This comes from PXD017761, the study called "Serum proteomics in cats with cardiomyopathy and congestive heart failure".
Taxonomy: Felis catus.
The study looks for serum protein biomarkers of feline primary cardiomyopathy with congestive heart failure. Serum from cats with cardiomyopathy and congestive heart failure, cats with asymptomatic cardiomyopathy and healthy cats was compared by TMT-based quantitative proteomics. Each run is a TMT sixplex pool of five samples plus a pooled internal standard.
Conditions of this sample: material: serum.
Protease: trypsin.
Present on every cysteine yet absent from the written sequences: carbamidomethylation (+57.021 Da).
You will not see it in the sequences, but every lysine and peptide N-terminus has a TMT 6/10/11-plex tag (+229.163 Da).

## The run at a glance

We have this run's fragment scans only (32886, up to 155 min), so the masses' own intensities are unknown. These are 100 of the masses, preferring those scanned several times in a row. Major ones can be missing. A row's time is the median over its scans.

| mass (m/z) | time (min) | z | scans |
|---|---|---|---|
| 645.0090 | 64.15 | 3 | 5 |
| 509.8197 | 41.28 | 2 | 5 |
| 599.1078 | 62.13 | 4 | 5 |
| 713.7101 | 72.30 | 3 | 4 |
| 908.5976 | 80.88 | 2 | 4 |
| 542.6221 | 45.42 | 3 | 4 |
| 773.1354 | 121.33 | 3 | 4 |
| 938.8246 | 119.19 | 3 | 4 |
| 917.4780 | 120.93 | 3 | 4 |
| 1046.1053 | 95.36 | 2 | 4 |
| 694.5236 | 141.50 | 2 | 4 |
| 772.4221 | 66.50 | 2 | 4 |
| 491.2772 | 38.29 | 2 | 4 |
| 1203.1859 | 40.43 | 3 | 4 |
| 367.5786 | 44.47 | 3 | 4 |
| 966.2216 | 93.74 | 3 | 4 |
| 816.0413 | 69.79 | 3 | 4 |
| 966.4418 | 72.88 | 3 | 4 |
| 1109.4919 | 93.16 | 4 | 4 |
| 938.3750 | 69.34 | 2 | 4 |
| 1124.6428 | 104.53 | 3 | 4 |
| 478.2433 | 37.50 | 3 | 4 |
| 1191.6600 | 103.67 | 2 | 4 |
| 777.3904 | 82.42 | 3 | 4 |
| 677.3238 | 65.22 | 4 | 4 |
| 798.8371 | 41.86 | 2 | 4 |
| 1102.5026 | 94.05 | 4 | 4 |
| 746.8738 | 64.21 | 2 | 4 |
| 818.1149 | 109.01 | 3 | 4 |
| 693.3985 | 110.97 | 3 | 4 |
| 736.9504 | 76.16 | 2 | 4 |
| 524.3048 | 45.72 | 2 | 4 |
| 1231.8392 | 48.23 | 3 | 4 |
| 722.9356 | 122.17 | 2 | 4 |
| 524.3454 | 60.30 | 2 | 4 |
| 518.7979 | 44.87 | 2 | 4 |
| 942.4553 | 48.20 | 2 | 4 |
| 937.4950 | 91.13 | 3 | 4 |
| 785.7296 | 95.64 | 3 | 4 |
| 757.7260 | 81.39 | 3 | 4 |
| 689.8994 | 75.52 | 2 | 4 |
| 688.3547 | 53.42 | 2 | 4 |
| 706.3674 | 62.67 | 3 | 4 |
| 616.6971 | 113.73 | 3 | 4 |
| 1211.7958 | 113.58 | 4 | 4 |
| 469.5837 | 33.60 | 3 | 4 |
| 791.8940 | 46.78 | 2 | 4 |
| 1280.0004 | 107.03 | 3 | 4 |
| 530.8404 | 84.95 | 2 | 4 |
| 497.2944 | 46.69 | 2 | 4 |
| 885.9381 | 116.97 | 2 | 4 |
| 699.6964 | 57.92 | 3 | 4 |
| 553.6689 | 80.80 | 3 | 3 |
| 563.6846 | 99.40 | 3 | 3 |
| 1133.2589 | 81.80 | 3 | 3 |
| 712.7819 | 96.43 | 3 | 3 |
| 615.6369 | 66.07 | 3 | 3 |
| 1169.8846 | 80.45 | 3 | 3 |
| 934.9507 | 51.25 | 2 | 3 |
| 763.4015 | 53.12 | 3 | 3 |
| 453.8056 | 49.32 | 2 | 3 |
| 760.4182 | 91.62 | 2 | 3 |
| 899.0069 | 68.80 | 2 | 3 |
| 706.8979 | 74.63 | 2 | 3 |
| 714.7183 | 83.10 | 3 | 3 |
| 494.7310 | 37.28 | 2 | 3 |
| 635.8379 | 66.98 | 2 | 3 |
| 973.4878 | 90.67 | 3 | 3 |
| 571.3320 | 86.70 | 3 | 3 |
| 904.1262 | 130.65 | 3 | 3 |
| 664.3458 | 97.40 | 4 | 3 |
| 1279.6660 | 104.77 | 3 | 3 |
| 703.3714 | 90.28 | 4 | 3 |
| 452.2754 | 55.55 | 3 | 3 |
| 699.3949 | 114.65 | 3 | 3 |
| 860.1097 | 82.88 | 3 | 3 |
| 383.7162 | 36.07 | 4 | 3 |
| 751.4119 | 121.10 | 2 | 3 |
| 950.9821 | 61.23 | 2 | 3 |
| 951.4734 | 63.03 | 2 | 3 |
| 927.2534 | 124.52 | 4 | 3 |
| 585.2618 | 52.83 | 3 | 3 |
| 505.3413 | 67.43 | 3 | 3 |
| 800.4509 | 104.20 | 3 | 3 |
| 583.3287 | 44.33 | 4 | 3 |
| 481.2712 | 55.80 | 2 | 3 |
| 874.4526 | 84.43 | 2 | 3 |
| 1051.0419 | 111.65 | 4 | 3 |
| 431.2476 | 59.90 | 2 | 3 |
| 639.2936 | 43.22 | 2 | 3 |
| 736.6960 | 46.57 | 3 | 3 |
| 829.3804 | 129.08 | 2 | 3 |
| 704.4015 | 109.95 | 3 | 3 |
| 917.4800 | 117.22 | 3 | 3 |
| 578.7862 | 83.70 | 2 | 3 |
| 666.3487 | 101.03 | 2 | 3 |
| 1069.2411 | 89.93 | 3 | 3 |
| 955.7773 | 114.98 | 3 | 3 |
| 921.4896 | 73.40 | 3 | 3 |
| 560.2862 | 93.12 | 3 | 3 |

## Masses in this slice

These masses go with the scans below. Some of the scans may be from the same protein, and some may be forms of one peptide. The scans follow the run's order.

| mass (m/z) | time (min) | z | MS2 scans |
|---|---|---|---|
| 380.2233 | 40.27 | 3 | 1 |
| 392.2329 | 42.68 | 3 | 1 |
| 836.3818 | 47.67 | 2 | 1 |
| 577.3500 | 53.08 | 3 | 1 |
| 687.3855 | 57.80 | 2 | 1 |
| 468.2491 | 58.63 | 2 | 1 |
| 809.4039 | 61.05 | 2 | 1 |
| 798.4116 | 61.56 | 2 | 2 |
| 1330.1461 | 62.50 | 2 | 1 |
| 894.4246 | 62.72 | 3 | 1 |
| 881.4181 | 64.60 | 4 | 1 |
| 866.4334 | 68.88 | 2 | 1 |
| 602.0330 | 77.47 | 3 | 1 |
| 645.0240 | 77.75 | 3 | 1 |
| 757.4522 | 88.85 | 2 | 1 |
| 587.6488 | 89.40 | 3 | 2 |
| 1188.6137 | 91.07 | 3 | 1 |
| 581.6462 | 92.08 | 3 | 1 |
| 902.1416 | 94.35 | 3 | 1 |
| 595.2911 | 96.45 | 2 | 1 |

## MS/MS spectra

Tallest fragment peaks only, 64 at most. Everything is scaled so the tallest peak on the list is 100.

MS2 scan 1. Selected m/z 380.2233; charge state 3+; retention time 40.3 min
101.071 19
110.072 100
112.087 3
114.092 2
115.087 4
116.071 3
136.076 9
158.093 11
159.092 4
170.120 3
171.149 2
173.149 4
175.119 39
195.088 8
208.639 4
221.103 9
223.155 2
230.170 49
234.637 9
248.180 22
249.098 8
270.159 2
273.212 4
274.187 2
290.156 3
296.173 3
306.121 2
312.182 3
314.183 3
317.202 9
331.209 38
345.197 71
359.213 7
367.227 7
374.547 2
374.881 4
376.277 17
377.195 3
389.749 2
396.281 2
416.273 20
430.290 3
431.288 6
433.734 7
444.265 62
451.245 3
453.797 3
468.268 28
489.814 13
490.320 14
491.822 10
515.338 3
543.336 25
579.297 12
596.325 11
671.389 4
Peak annotations: y1 +R = 175.119, y2 +V = 274.187, y3 +G = 331.209, y4 +H = 468.268, y4²⁺ = 234.637, y5 +Q = 596.325, b1 +D = 345.197, b2 +V = 444.265, b3 +V = 543.336, b4 +Q = 671.389, y1-NH3 = 158.093, y3-NH3 = 314.183, y4-NH3 = 451.245, y5-NH3 = 579.297, y5-NH3²⁺ = 290.156, a1 = 317.202, a2 = 416.273, a3 = 515.338, precursor-NH3³⁺ = 374.547, int. HG = 195.088, imm. Q = 101.071, imm. H = 110.072, imm. R-NH3 = 112.087, cleaved tag = 230.170
Leading candidate: DVVQHGVR 99%

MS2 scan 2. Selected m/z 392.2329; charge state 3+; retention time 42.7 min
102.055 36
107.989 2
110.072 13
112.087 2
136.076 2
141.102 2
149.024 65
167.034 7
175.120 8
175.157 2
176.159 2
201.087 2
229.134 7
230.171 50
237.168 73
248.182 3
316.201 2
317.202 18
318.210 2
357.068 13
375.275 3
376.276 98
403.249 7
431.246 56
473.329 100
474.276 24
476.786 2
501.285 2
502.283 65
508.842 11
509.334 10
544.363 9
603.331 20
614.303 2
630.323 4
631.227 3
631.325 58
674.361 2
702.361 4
Peak annotations: y1 +K = 376.276, y2 +P = 473.329, y2²⁺ = 237.168, y3 +A = 544.363, b1 +S = 317.202, b2 +N = 431.246, b3 +A = 502.283, b4 +E = 631.325, b5 +A = 702.361, b4-NH3 = 614.303, a2 = 403.249, a4 = 603.331, int. AE = 201.087, imm. E = 102.055, cleaved tag = 230.171
Leading candidate: SNAEAPK 99%

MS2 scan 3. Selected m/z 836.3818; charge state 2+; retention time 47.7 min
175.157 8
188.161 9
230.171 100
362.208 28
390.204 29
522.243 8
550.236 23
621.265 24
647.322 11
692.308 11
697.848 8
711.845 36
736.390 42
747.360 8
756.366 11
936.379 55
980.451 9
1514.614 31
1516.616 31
Peak annotations: y4 = 736.390, y6 +ED = 980.451, b1 +C = 390.204, b2 +C = 550.236, b3 +A = 621.265, b4 +A = 692.308, b6 +ED = 936.379, b7²⁺ +K = 647.322, b8²⁺ +E = 711.845, b9²⁺ +A = 747.360, a1 = 362.208, a2 = 522.243, cleaved tag = 230.171
Leading candidate: CCAAEDKEAC 99%

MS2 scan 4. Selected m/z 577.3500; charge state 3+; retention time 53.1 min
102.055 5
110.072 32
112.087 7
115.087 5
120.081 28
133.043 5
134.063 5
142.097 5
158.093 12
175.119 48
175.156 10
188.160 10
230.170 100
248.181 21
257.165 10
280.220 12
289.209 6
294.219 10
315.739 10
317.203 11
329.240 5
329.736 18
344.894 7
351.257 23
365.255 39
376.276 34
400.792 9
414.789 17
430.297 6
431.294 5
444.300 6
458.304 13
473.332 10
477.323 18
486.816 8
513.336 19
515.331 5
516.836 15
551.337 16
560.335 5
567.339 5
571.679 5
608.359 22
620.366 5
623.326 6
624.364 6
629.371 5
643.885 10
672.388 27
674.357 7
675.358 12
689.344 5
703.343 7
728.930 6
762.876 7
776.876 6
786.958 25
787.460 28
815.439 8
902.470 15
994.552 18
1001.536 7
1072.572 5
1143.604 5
Peak annotations: y1 +R = 175.119, y5 = 515.331, y6 +N = 629.371, y8 +GE = 815.439, y9 +S = 902.470, y10 +V = 1001.536, y11 +A = 1072.572, y12 +A = 1143.604, b1²⁺ +K = 294.219, b2²⁺ +A = 329.736, b3²⁺ +A = 365.255, b4²⁺ +V = 414.789, b5²⁺ +S = 458.304, b6²⁺ +G = 486.816, b7²⁺ +E = 551.337, b8²⁺ +N = 608.359, b10²⁺ +AG = 672.388, b11²⁺ +L = 728.930, y1-NH3 = 158.093, precursor-NH3³⁺ = 571.679, imm. E = 102.055, imm. R-NH3 = 112.087, cleaved tag = 230.170
Leading candidate: KAAVSGENAGLVR 99%

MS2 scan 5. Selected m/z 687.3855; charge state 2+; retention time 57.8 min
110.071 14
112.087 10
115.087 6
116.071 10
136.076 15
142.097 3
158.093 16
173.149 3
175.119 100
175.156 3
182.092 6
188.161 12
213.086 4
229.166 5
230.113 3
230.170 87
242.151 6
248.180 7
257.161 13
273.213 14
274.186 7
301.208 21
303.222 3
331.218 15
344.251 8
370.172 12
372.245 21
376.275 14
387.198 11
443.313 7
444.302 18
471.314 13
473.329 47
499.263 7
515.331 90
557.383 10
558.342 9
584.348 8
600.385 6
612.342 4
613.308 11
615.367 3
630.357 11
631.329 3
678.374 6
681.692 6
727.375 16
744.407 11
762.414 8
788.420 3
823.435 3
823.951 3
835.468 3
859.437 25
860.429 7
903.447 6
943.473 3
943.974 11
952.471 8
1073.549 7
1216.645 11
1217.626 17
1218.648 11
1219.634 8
Peak annotations: y1 +R = 175.119, y2 +V = 274.186, y5 +AGL = 515.331, y6 +N[Deamidated] = 630.357, y9 +SGE = 903.447, b1 +A = 301.208, b2 +A = 372.245, b3 +V = 471.314, b4 +S = 558.342, b5 +G = 615.367, b6 +E = 744.407, b7 +N[Deamidated] = 859.437, y1-NH3 = 158.093, y2-NH3 = 257.161, a1 = 273.213, a2 = 344.251, precursor-H2O²⁺ = 678.374, int. AGL = 242.151, imm. R-NH3 = 112.087, cleaved tag = 230.170
Leading candidate: AAVSGEN[Deamidated]AGLVR 99%

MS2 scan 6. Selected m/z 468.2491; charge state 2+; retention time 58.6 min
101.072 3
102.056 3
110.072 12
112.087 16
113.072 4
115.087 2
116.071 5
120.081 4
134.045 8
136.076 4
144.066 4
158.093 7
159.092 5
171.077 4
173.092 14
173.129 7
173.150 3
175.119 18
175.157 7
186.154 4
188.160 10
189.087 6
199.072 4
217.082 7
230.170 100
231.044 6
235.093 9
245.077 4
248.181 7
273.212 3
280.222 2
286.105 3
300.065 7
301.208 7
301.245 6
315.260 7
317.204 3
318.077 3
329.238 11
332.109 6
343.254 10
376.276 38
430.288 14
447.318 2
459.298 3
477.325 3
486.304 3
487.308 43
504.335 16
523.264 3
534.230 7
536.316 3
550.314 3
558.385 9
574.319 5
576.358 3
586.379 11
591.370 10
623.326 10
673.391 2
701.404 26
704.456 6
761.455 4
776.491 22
Peak annotations: y1 +D = 134.045, y2 +T = 235.093, b1 +V = 329.238, b2 +T = 430.288, b3 +G = 487.308, b4 +V = 586.379, b5 +D = 701.404, y2-H2O = 217.082, y3-H2O = 332.109, a1 = 301.245, a4 = 558.385, cleaved tag = 230.170
Leading candidate: VTGVDTD 98%

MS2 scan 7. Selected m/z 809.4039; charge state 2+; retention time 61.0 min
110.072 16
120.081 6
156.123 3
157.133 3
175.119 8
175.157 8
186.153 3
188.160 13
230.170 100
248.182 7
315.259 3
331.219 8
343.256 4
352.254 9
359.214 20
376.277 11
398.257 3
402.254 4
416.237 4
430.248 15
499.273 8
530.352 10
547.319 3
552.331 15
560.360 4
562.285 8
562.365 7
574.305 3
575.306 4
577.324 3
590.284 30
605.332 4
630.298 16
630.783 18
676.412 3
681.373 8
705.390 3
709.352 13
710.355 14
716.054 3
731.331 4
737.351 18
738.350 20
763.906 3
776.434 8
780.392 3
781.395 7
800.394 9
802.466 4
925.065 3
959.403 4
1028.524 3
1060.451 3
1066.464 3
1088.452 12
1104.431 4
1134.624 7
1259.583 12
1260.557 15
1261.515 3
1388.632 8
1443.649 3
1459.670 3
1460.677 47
Peak annotations: y1 +K = 376.277, y3 +GP = 530.352, y7 = 1028.524, y9 +AC = 1259.583, y9²⁺ = 630.298, b1 +E = 359.214, b2 +A = 430.248, b3 +C = 590.284, b4 +F = 737.351, b6 +AE[Cation:Na] = 959.403, b7 +E = 1088.452, a1 = 331.219, a2 = 402.254, a3 = 562.285, a4 = 709.352, precursor-H2O²⁺ = 800.394, imm. F = 120.081, cleaved tag = 230.170
Leading candidate: EACFAEEGPK with a sodium ion in place of a proton (+21.982 Da) (unlocalised) 90%

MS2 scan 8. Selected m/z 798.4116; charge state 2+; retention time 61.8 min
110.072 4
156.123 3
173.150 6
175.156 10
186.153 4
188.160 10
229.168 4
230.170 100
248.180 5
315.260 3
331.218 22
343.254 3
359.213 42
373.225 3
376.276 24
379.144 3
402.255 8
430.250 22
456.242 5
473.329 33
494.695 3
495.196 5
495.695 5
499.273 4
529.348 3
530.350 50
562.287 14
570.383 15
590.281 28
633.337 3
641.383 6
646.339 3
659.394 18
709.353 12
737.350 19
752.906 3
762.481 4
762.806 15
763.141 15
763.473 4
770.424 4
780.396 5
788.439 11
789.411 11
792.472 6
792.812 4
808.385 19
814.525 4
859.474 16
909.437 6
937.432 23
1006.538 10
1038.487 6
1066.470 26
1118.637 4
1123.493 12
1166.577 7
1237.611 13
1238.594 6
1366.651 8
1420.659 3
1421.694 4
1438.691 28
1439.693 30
Against scan 7, the neutral mass is about 21.98 Da lighter. The peaks in common include that scan's b1, b2, b3, b4, y1 and y3. Moved by the same mass: that scan's b6 to 937.432, b7 to 1066.470, y7 to 1006.538, y9 to 1237.611.
Peak annotations: y1 +K = 376.276, y2 +P = 473.329, y3 +G = 530.350, y4 +E = 659.394, y5 +E = 788.439, y6 +A = 859.474, y7 +F = 1006.538, y8 +C = 1166.577, y9 +A = 1237.611, b1 +E = 359.213, b2 +A = 430.250, b3 +C = 590.281, b4 +F = 737.350, b5 +A = 808.385, b6 +E = 937.432, b7 +E = 1066.470, b8 +G = 1123.493, y4-H2O = 641.383, y5-H2O = 770.424, a1 = 331.218, a2 = 402.255, a3 = 562.287, a4 = 709.353, a5 = 780.396, a6 = 909.437, precursor-H2O²⁺ = 789.411, int. ACF = 379.144, cleaved tag = 230.170
Leading candidate: EACFAEEGPK 99%

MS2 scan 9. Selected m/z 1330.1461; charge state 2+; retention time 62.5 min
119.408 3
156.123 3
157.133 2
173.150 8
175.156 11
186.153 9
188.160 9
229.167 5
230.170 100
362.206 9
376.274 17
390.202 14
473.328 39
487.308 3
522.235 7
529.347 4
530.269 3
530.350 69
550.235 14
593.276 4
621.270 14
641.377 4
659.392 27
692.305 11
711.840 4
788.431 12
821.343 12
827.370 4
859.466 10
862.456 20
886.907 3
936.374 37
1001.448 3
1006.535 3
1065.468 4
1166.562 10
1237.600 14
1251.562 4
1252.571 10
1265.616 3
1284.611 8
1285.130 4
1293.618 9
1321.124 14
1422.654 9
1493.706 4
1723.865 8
Compared with scan 3, this peptide measures about 987.53 Da heavier. Recurring here: that scan's b1, b2, b3, b4, b6 and b8²⁺.
Peak annotations: y1 +K = 376.274, y2 +P = 473.328, y3 +G = 530.350, y4 +E = 659.392, y5 +E = 788.431, y6 +A = 859.466, y7 +F = 1006.535, y8 +C = 1166.562, y9 +A = 1237.600, y11²⁺ +KE = 862.456, b1 +C = 390.202, b2 +C = 550.235, b3 +A = 621.270, b4 +A = 692.305, b5 +E = 821.343, b6 +D = 936.374, b7 +K = 1293.618, b8 +E = 1422.654, b8²⁺ = 711.840, b9 +A = 1493.706, b10²⁺ +C = 827.370, b14²⁺ = 1065.468, y4-H2O = 641.377, a1 = 362.206, a2 = 522.235, a3 = 593.276, precursor-H2O²⁺ = 1321.124, int. KE = 487.308, cleaved tag = 230.170
Leading candidate: CCAAEDKEACFAEEGPK 99%

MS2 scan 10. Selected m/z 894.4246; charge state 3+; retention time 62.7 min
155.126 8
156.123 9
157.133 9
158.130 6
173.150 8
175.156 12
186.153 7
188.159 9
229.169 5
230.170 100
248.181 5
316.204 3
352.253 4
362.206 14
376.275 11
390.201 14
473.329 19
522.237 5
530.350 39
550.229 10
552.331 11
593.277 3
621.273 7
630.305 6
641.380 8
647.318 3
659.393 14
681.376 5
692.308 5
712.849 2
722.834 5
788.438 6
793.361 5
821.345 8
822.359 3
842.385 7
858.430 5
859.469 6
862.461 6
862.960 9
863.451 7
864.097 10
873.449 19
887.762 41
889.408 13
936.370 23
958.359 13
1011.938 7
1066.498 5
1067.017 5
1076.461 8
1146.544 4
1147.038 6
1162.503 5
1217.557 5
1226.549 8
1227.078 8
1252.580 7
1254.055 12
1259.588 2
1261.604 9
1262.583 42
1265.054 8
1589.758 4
Peak annotations: no ion series assigned
Leading candidate: unassigned

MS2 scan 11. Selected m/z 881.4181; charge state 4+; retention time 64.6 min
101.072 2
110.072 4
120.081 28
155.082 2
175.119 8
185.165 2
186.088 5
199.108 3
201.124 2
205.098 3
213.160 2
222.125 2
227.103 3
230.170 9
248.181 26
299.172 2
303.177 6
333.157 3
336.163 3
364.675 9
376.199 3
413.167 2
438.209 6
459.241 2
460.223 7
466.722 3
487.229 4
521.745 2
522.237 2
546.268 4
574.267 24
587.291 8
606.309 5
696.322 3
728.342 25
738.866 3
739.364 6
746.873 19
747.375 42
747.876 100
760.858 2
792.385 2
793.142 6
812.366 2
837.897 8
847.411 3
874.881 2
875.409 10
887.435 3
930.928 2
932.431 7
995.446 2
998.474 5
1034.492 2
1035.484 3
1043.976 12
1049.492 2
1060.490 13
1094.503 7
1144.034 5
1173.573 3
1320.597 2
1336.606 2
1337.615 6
Peak annotations: no ion series assigned
Leading candidate: no peptide assigned

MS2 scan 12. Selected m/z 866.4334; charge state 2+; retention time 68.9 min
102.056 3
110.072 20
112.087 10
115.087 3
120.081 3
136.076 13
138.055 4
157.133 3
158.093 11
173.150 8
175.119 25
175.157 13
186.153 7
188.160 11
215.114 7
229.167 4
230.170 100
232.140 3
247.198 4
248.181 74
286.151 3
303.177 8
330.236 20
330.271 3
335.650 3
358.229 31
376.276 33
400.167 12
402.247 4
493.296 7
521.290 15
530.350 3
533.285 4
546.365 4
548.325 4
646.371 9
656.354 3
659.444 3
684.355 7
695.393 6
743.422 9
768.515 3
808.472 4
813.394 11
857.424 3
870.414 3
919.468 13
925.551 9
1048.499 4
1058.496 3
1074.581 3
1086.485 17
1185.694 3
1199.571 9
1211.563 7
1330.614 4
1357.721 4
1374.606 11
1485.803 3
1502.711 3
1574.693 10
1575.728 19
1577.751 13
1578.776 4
Peak annotations: y1 +R = 175.119, y2 +G = 232.140, y3 +A = 303.177, y4 +V = 402.247, y5 +M = 533.285, y6 +I = 646.371, y9 +GSE = 919.468, y10 +E = 1048.499, y11 +Y = 1211.563, b1 +Q = 358.229, b2 +Y = 521.290, b3 +Y = 684.355, b4 +E = 813.394, b5 +G = 870.414, b7 +SE = 1086.485, b8 +I = 1199.571, b9 +M = 1330.614, y1-NH3 = 158.093, y2-NH3 = 215.114, y3-NH3 = 286.151, a1 = 330.236, a2 = 493.296, a3 = 656.354, a7 = 1058.496, precursor-H2O²⁺ = 857.424, imm. E = 102.056, imm. R-NH3 = 112.087, imm. Y = 136.076, cleaved tag = 230.170
Leading candidate: QYYEGSEIMVAGR 99%

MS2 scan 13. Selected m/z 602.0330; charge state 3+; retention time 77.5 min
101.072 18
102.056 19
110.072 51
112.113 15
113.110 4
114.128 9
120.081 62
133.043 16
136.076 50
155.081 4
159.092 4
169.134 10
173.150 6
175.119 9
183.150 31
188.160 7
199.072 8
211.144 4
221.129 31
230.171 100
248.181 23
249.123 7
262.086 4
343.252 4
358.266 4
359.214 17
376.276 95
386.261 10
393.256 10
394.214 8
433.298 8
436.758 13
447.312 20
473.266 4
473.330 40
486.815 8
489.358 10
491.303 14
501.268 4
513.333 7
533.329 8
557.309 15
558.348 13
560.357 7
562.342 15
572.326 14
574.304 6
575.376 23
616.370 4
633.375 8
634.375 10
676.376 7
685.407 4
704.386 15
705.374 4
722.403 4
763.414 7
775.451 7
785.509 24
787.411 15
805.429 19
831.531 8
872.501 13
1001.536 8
Peak annotations: y1 +K = 376.276, y2 +A = 447.312, y3 +Q = 575.376, y5 +PI = 785.509, y5²⁺ = 393.256, b1 +E = 359.214, b3 +PT = 557.309, b4 +F = 704.386, b5 +T = 805.429, y1-H2O = 358.266, y3-NH3 = 558.348, b5-H2O = 787.411, imm. Q = 101.072, imm. E = 102.056, imm. F = 120.081, cleaved tag = 230.171
Leading candidate: EPTFTLVPIQAK picked at isotope +2 99%

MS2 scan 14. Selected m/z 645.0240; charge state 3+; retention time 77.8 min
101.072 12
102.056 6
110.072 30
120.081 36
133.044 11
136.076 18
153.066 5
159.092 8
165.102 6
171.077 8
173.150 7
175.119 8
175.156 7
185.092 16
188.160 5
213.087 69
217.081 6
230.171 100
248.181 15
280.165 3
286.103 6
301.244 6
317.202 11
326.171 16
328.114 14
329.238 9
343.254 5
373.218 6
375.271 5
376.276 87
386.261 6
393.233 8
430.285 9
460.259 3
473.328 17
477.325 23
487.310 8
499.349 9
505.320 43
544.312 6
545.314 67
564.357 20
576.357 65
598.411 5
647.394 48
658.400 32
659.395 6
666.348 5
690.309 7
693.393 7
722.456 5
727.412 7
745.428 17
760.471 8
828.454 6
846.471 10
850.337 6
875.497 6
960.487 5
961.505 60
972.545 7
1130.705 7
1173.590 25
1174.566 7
Peak annotations: y1 +K = 376.276, y2 +E = 505.320, y3 +A = 576.357, y4 +A = 647.394, y5 +L = 760.471, y6 +D = 875.497, y7 +P = 972.545, b1 +S = 317.202, b2 +L = 430.285, b3 +D = 545.314, b4 +L = 658.400, b5 +S = 745.428, b6 +T = 846.471, b7 +D = 961.505, b9 +PD = 1173.590, y2-H2O = 487.310, y3-NH3²⁺ = 280.165, b5-H2O = 727.412, b6-H2O = 828.454, int. DP-CO = 185.092, int. DP = 213.087, int. TD = 217.081, int. PDL = 326.171, int. DPD = 328.114, imm. E = 102.056, cleaved tag = 230.171
Leading candidate: SLDLSTDPDLAAEK 99%

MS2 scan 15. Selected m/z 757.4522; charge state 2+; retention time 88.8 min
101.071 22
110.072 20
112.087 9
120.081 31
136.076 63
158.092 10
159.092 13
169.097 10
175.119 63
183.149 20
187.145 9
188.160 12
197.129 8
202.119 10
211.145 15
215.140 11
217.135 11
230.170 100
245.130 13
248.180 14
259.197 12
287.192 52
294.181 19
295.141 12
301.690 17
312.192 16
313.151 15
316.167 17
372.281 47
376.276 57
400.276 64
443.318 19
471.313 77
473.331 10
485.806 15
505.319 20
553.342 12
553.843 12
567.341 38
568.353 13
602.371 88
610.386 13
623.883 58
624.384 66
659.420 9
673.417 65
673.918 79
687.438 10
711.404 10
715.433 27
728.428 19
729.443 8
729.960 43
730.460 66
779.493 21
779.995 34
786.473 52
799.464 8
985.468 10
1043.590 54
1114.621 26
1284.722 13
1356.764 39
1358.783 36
Peak annotations: y1 +R = 175.119, y6 = 728.428, y7 +A = 799.464, y9 +PF = 1043.590, y10 +A = 1114.621, b1 +G = 287.192, b2 +L = 400.276, b3 +A = 471.313, b5 +PF = 715.433, b6 +A = 786.473, y1-NH3 = 158.092, y6-NH3 = 711.404, a1 = 259.197, a2 = 372.281, a3 = 443.318, a5 = 687.438, int. PIT-H2O = 294.181, int. PIT = 312.192, int. APF = 316.167, imm. R-NH3 = 112.087, imm. F = 120.081, cleaved tag = 230.170
Leading candidate: GLAPFAPITLER 99%

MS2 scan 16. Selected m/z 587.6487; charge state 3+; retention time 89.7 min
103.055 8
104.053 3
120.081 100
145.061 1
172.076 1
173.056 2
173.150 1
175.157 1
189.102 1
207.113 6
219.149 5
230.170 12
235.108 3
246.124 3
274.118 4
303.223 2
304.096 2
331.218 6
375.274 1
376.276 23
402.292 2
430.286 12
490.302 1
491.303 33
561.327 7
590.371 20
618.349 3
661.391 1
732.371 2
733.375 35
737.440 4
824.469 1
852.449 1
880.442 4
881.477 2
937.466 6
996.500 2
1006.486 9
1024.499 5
Peak annotations: y1 +K = 376.276, y2 +D = 491.303, y3 +V = 590.371, y4 +F = 737.440, y5 +S = 824.469, b1 +T = 331.218, b2 +V = 430.286, b3 +M = 561.327, b4 +G = 618.349, b5 +D = 733.375, b6 +F = 880.442, b7 +G = 937.466, b8 +S = 1024.499, b8-H2O = 1006.486, a1 = 303.223, a2 = 402.292, a6 = 852.449, a8 = 996.500, int. GS = 145.061, int. GD = 173.056, int. SF-CO = 207.113, int. SF = 235.108, int. MGD = 304.096, imm. M = 104.053, imm. F = 120.081, cleaved tag = 230.170
Leading candidate: TVMGDFGSFVDK 99%

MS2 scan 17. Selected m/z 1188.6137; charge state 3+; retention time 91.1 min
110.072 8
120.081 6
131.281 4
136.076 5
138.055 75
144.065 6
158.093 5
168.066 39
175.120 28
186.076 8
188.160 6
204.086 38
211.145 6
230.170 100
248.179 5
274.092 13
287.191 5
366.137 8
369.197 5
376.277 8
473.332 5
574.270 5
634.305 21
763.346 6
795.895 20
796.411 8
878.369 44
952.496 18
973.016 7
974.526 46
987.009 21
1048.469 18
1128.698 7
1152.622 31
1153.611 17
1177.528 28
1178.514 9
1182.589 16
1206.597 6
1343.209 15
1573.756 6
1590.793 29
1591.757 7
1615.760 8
Peak annotations: y1 +R = 175.120, y3 +GH = 369.197, y8 = 952.496, y10 +SL = 1152.622, y14 = 1590.793, y14²⁺ = 795.895, y15²⁺ +K = 974.526, y22²⁺ = 1343.209, b1 +G = 287.191, b4 +MTD = 634.305, b5 +E = 763.346, b6 +D = 878.369, b8 +GL = 1048.469, b9 +E = 1177.528, b13 = 1615.760, b14²⁺ +K = 987.009, y1-NH3 = 158.093, y14-NH3 = 1573.756, precursor-NH3³⁺ = 1182.589, int. PI = 211.145, imm. H = 110.072, cleaved tag = 230.170
Leading candidate: GMTDEDGLEPIIDKPPEDSLPLEMLGHR picked at isotope +1 90%

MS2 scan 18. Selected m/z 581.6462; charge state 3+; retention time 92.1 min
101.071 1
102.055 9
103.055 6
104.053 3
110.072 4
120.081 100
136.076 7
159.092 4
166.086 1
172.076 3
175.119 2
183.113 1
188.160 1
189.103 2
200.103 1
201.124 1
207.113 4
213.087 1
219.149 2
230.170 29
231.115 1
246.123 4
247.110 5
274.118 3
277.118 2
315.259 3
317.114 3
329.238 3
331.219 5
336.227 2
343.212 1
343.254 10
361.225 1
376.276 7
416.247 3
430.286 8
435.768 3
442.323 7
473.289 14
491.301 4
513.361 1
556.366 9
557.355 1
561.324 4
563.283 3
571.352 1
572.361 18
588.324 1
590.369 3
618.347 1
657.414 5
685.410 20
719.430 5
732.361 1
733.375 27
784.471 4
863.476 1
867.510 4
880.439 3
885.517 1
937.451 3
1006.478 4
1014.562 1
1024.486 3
Peak annotations: no ion series assigned
Leading candidate: unassigned

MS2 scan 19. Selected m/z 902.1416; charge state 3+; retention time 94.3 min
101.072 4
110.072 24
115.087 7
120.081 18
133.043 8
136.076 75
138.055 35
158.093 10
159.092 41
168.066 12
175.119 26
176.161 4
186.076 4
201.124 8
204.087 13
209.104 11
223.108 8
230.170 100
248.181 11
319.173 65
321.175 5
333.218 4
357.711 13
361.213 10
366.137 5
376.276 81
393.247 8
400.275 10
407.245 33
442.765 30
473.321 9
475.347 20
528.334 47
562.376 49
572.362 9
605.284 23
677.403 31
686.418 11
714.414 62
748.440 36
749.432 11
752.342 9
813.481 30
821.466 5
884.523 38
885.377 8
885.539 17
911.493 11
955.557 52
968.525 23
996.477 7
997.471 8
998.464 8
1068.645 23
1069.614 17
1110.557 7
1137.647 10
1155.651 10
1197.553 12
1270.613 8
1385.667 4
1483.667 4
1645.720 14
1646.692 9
Peak annotations: y1 +R = 175.119, b2 +GL = 400.275, b3 +Q = 528.334, b4 +W = 714.414, b5 +V = 813.481, y1-NH3 = 158.093, a4 = 686.418, imm. Q = 101.072, imm. Y = 136.076, imm. W = 159.092, cleaved tag = 230.170
Leading candidate: GLQWVSTISGRNTYYGDSVRGR picked at isotope +3 60%

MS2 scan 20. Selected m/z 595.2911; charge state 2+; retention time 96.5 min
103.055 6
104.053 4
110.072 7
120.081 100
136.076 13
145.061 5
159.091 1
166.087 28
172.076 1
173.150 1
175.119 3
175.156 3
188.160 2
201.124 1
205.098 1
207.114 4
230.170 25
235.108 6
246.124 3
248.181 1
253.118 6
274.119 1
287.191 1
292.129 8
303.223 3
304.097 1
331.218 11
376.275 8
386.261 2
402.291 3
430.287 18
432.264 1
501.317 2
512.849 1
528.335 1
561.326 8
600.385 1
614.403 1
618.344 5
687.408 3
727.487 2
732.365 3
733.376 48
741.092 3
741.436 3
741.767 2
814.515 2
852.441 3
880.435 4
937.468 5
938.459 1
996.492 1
Compared with scan 16, the neutral mass is about 571.36 Da lighter. The peaks in common include that scan's b1, b2, b3, b4, b5 and b7. Moved by the same mass: that scan's y4 to 166.087 (y1 here), y5 to 253.118 (y2 here).
Peak annotations: y1 +F = 166.087, y2 +S = 253.118, b1 +T = 331.218, b2 +V = 430.287, b3 +M = 561.326, b4 +G = 618.344, b5 +D = 733.376, b7 +FG = 937.468, y2-H2O = 235.108, y3-H2O = 292.129, a1 = 303.223, a2 = 402.291, int. GS = 145.061, int. FG = 205.098, int. MGD = 304.097, imm. M = 104.053, imm. F = 120.081, cleaved tag = 230.170
Leading candidate: TVMGDFGSF 99%

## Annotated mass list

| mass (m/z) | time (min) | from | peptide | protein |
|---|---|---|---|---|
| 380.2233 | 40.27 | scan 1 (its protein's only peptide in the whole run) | DVVQHGVR | PGLYRP2 (rests on one peptide) |
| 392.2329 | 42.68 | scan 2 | SNAEAPK | AGT |
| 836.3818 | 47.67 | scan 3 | CCAAEDKEAC | ALB |
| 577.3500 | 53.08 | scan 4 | KAAVSGENAGLVR | ITIH1 |
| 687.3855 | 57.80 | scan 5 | AAVSGEN[Deamidated]AGLVR | ITIH1 |
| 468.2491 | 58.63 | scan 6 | VTGVDTD | ITIH1 |
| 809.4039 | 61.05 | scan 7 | EACFAEEGPK and a sodium ion in place of a proton (+21.982 Da), position not fixed by the fragments | ALB |
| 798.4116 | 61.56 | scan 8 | EACFAEEGPK | ALB |
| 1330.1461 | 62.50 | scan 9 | CCAAEDKEACFAEEGPK | ALB |
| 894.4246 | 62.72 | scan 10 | unassigned | - |
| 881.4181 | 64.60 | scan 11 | unassigned | - |
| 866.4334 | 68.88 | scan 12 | QYYEGSEIMVAGR | ITIH1 |
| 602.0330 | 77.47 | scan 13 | EPTFTLVPIQAK picked at isotope +2 | AGT |
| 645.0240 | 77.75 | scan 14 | SLDLSTDPDLAAEK | AGT |
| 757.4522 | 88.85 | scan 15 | GLAPFAPITLER | AGT |
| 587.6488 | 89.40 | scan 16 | TVMGDFGSFVDK | ALB |
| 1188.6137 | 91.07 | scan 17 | GMTDEDGLEPIIDKPPEDSLPLEMLGHR picked at isotope +1 | ITIH1 |
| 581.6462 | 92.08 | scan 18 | unassigned | - |
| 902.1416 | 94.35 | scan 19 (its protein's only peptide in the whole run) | GLQWVSTISGRNTYYGDSVRGR picked at isotope +3 (uncertain) | IgH variable region (A0A291NGV1), if the peptide is right (rests on one peptide) |
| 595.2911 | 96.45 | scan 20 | TVMGDFGSF | ALB |

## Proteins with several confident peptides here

- Scans 2, 13, 14 and 15: 4 peptides of Angiotensinogen (AGT, A0ABI7XUA2). These scans cover residues 48-66 and 217-242 of its 478 residues.
- Scans 3, 7, 8, 9, 16 and 20: 5 peptides of Albumin (ALB, P49064). These scans cover residues 570-598 of its 608 residues.
- Scans 4, 5, 6, 12 and 17: 5 peptides of Inter-alpha-trypsin inhibitor heavy chain H1 (ITIH1, A0ABI8AD18). These scans cover residues 124-136, 501-513, 612-639 and 665-671 of its 910 residues.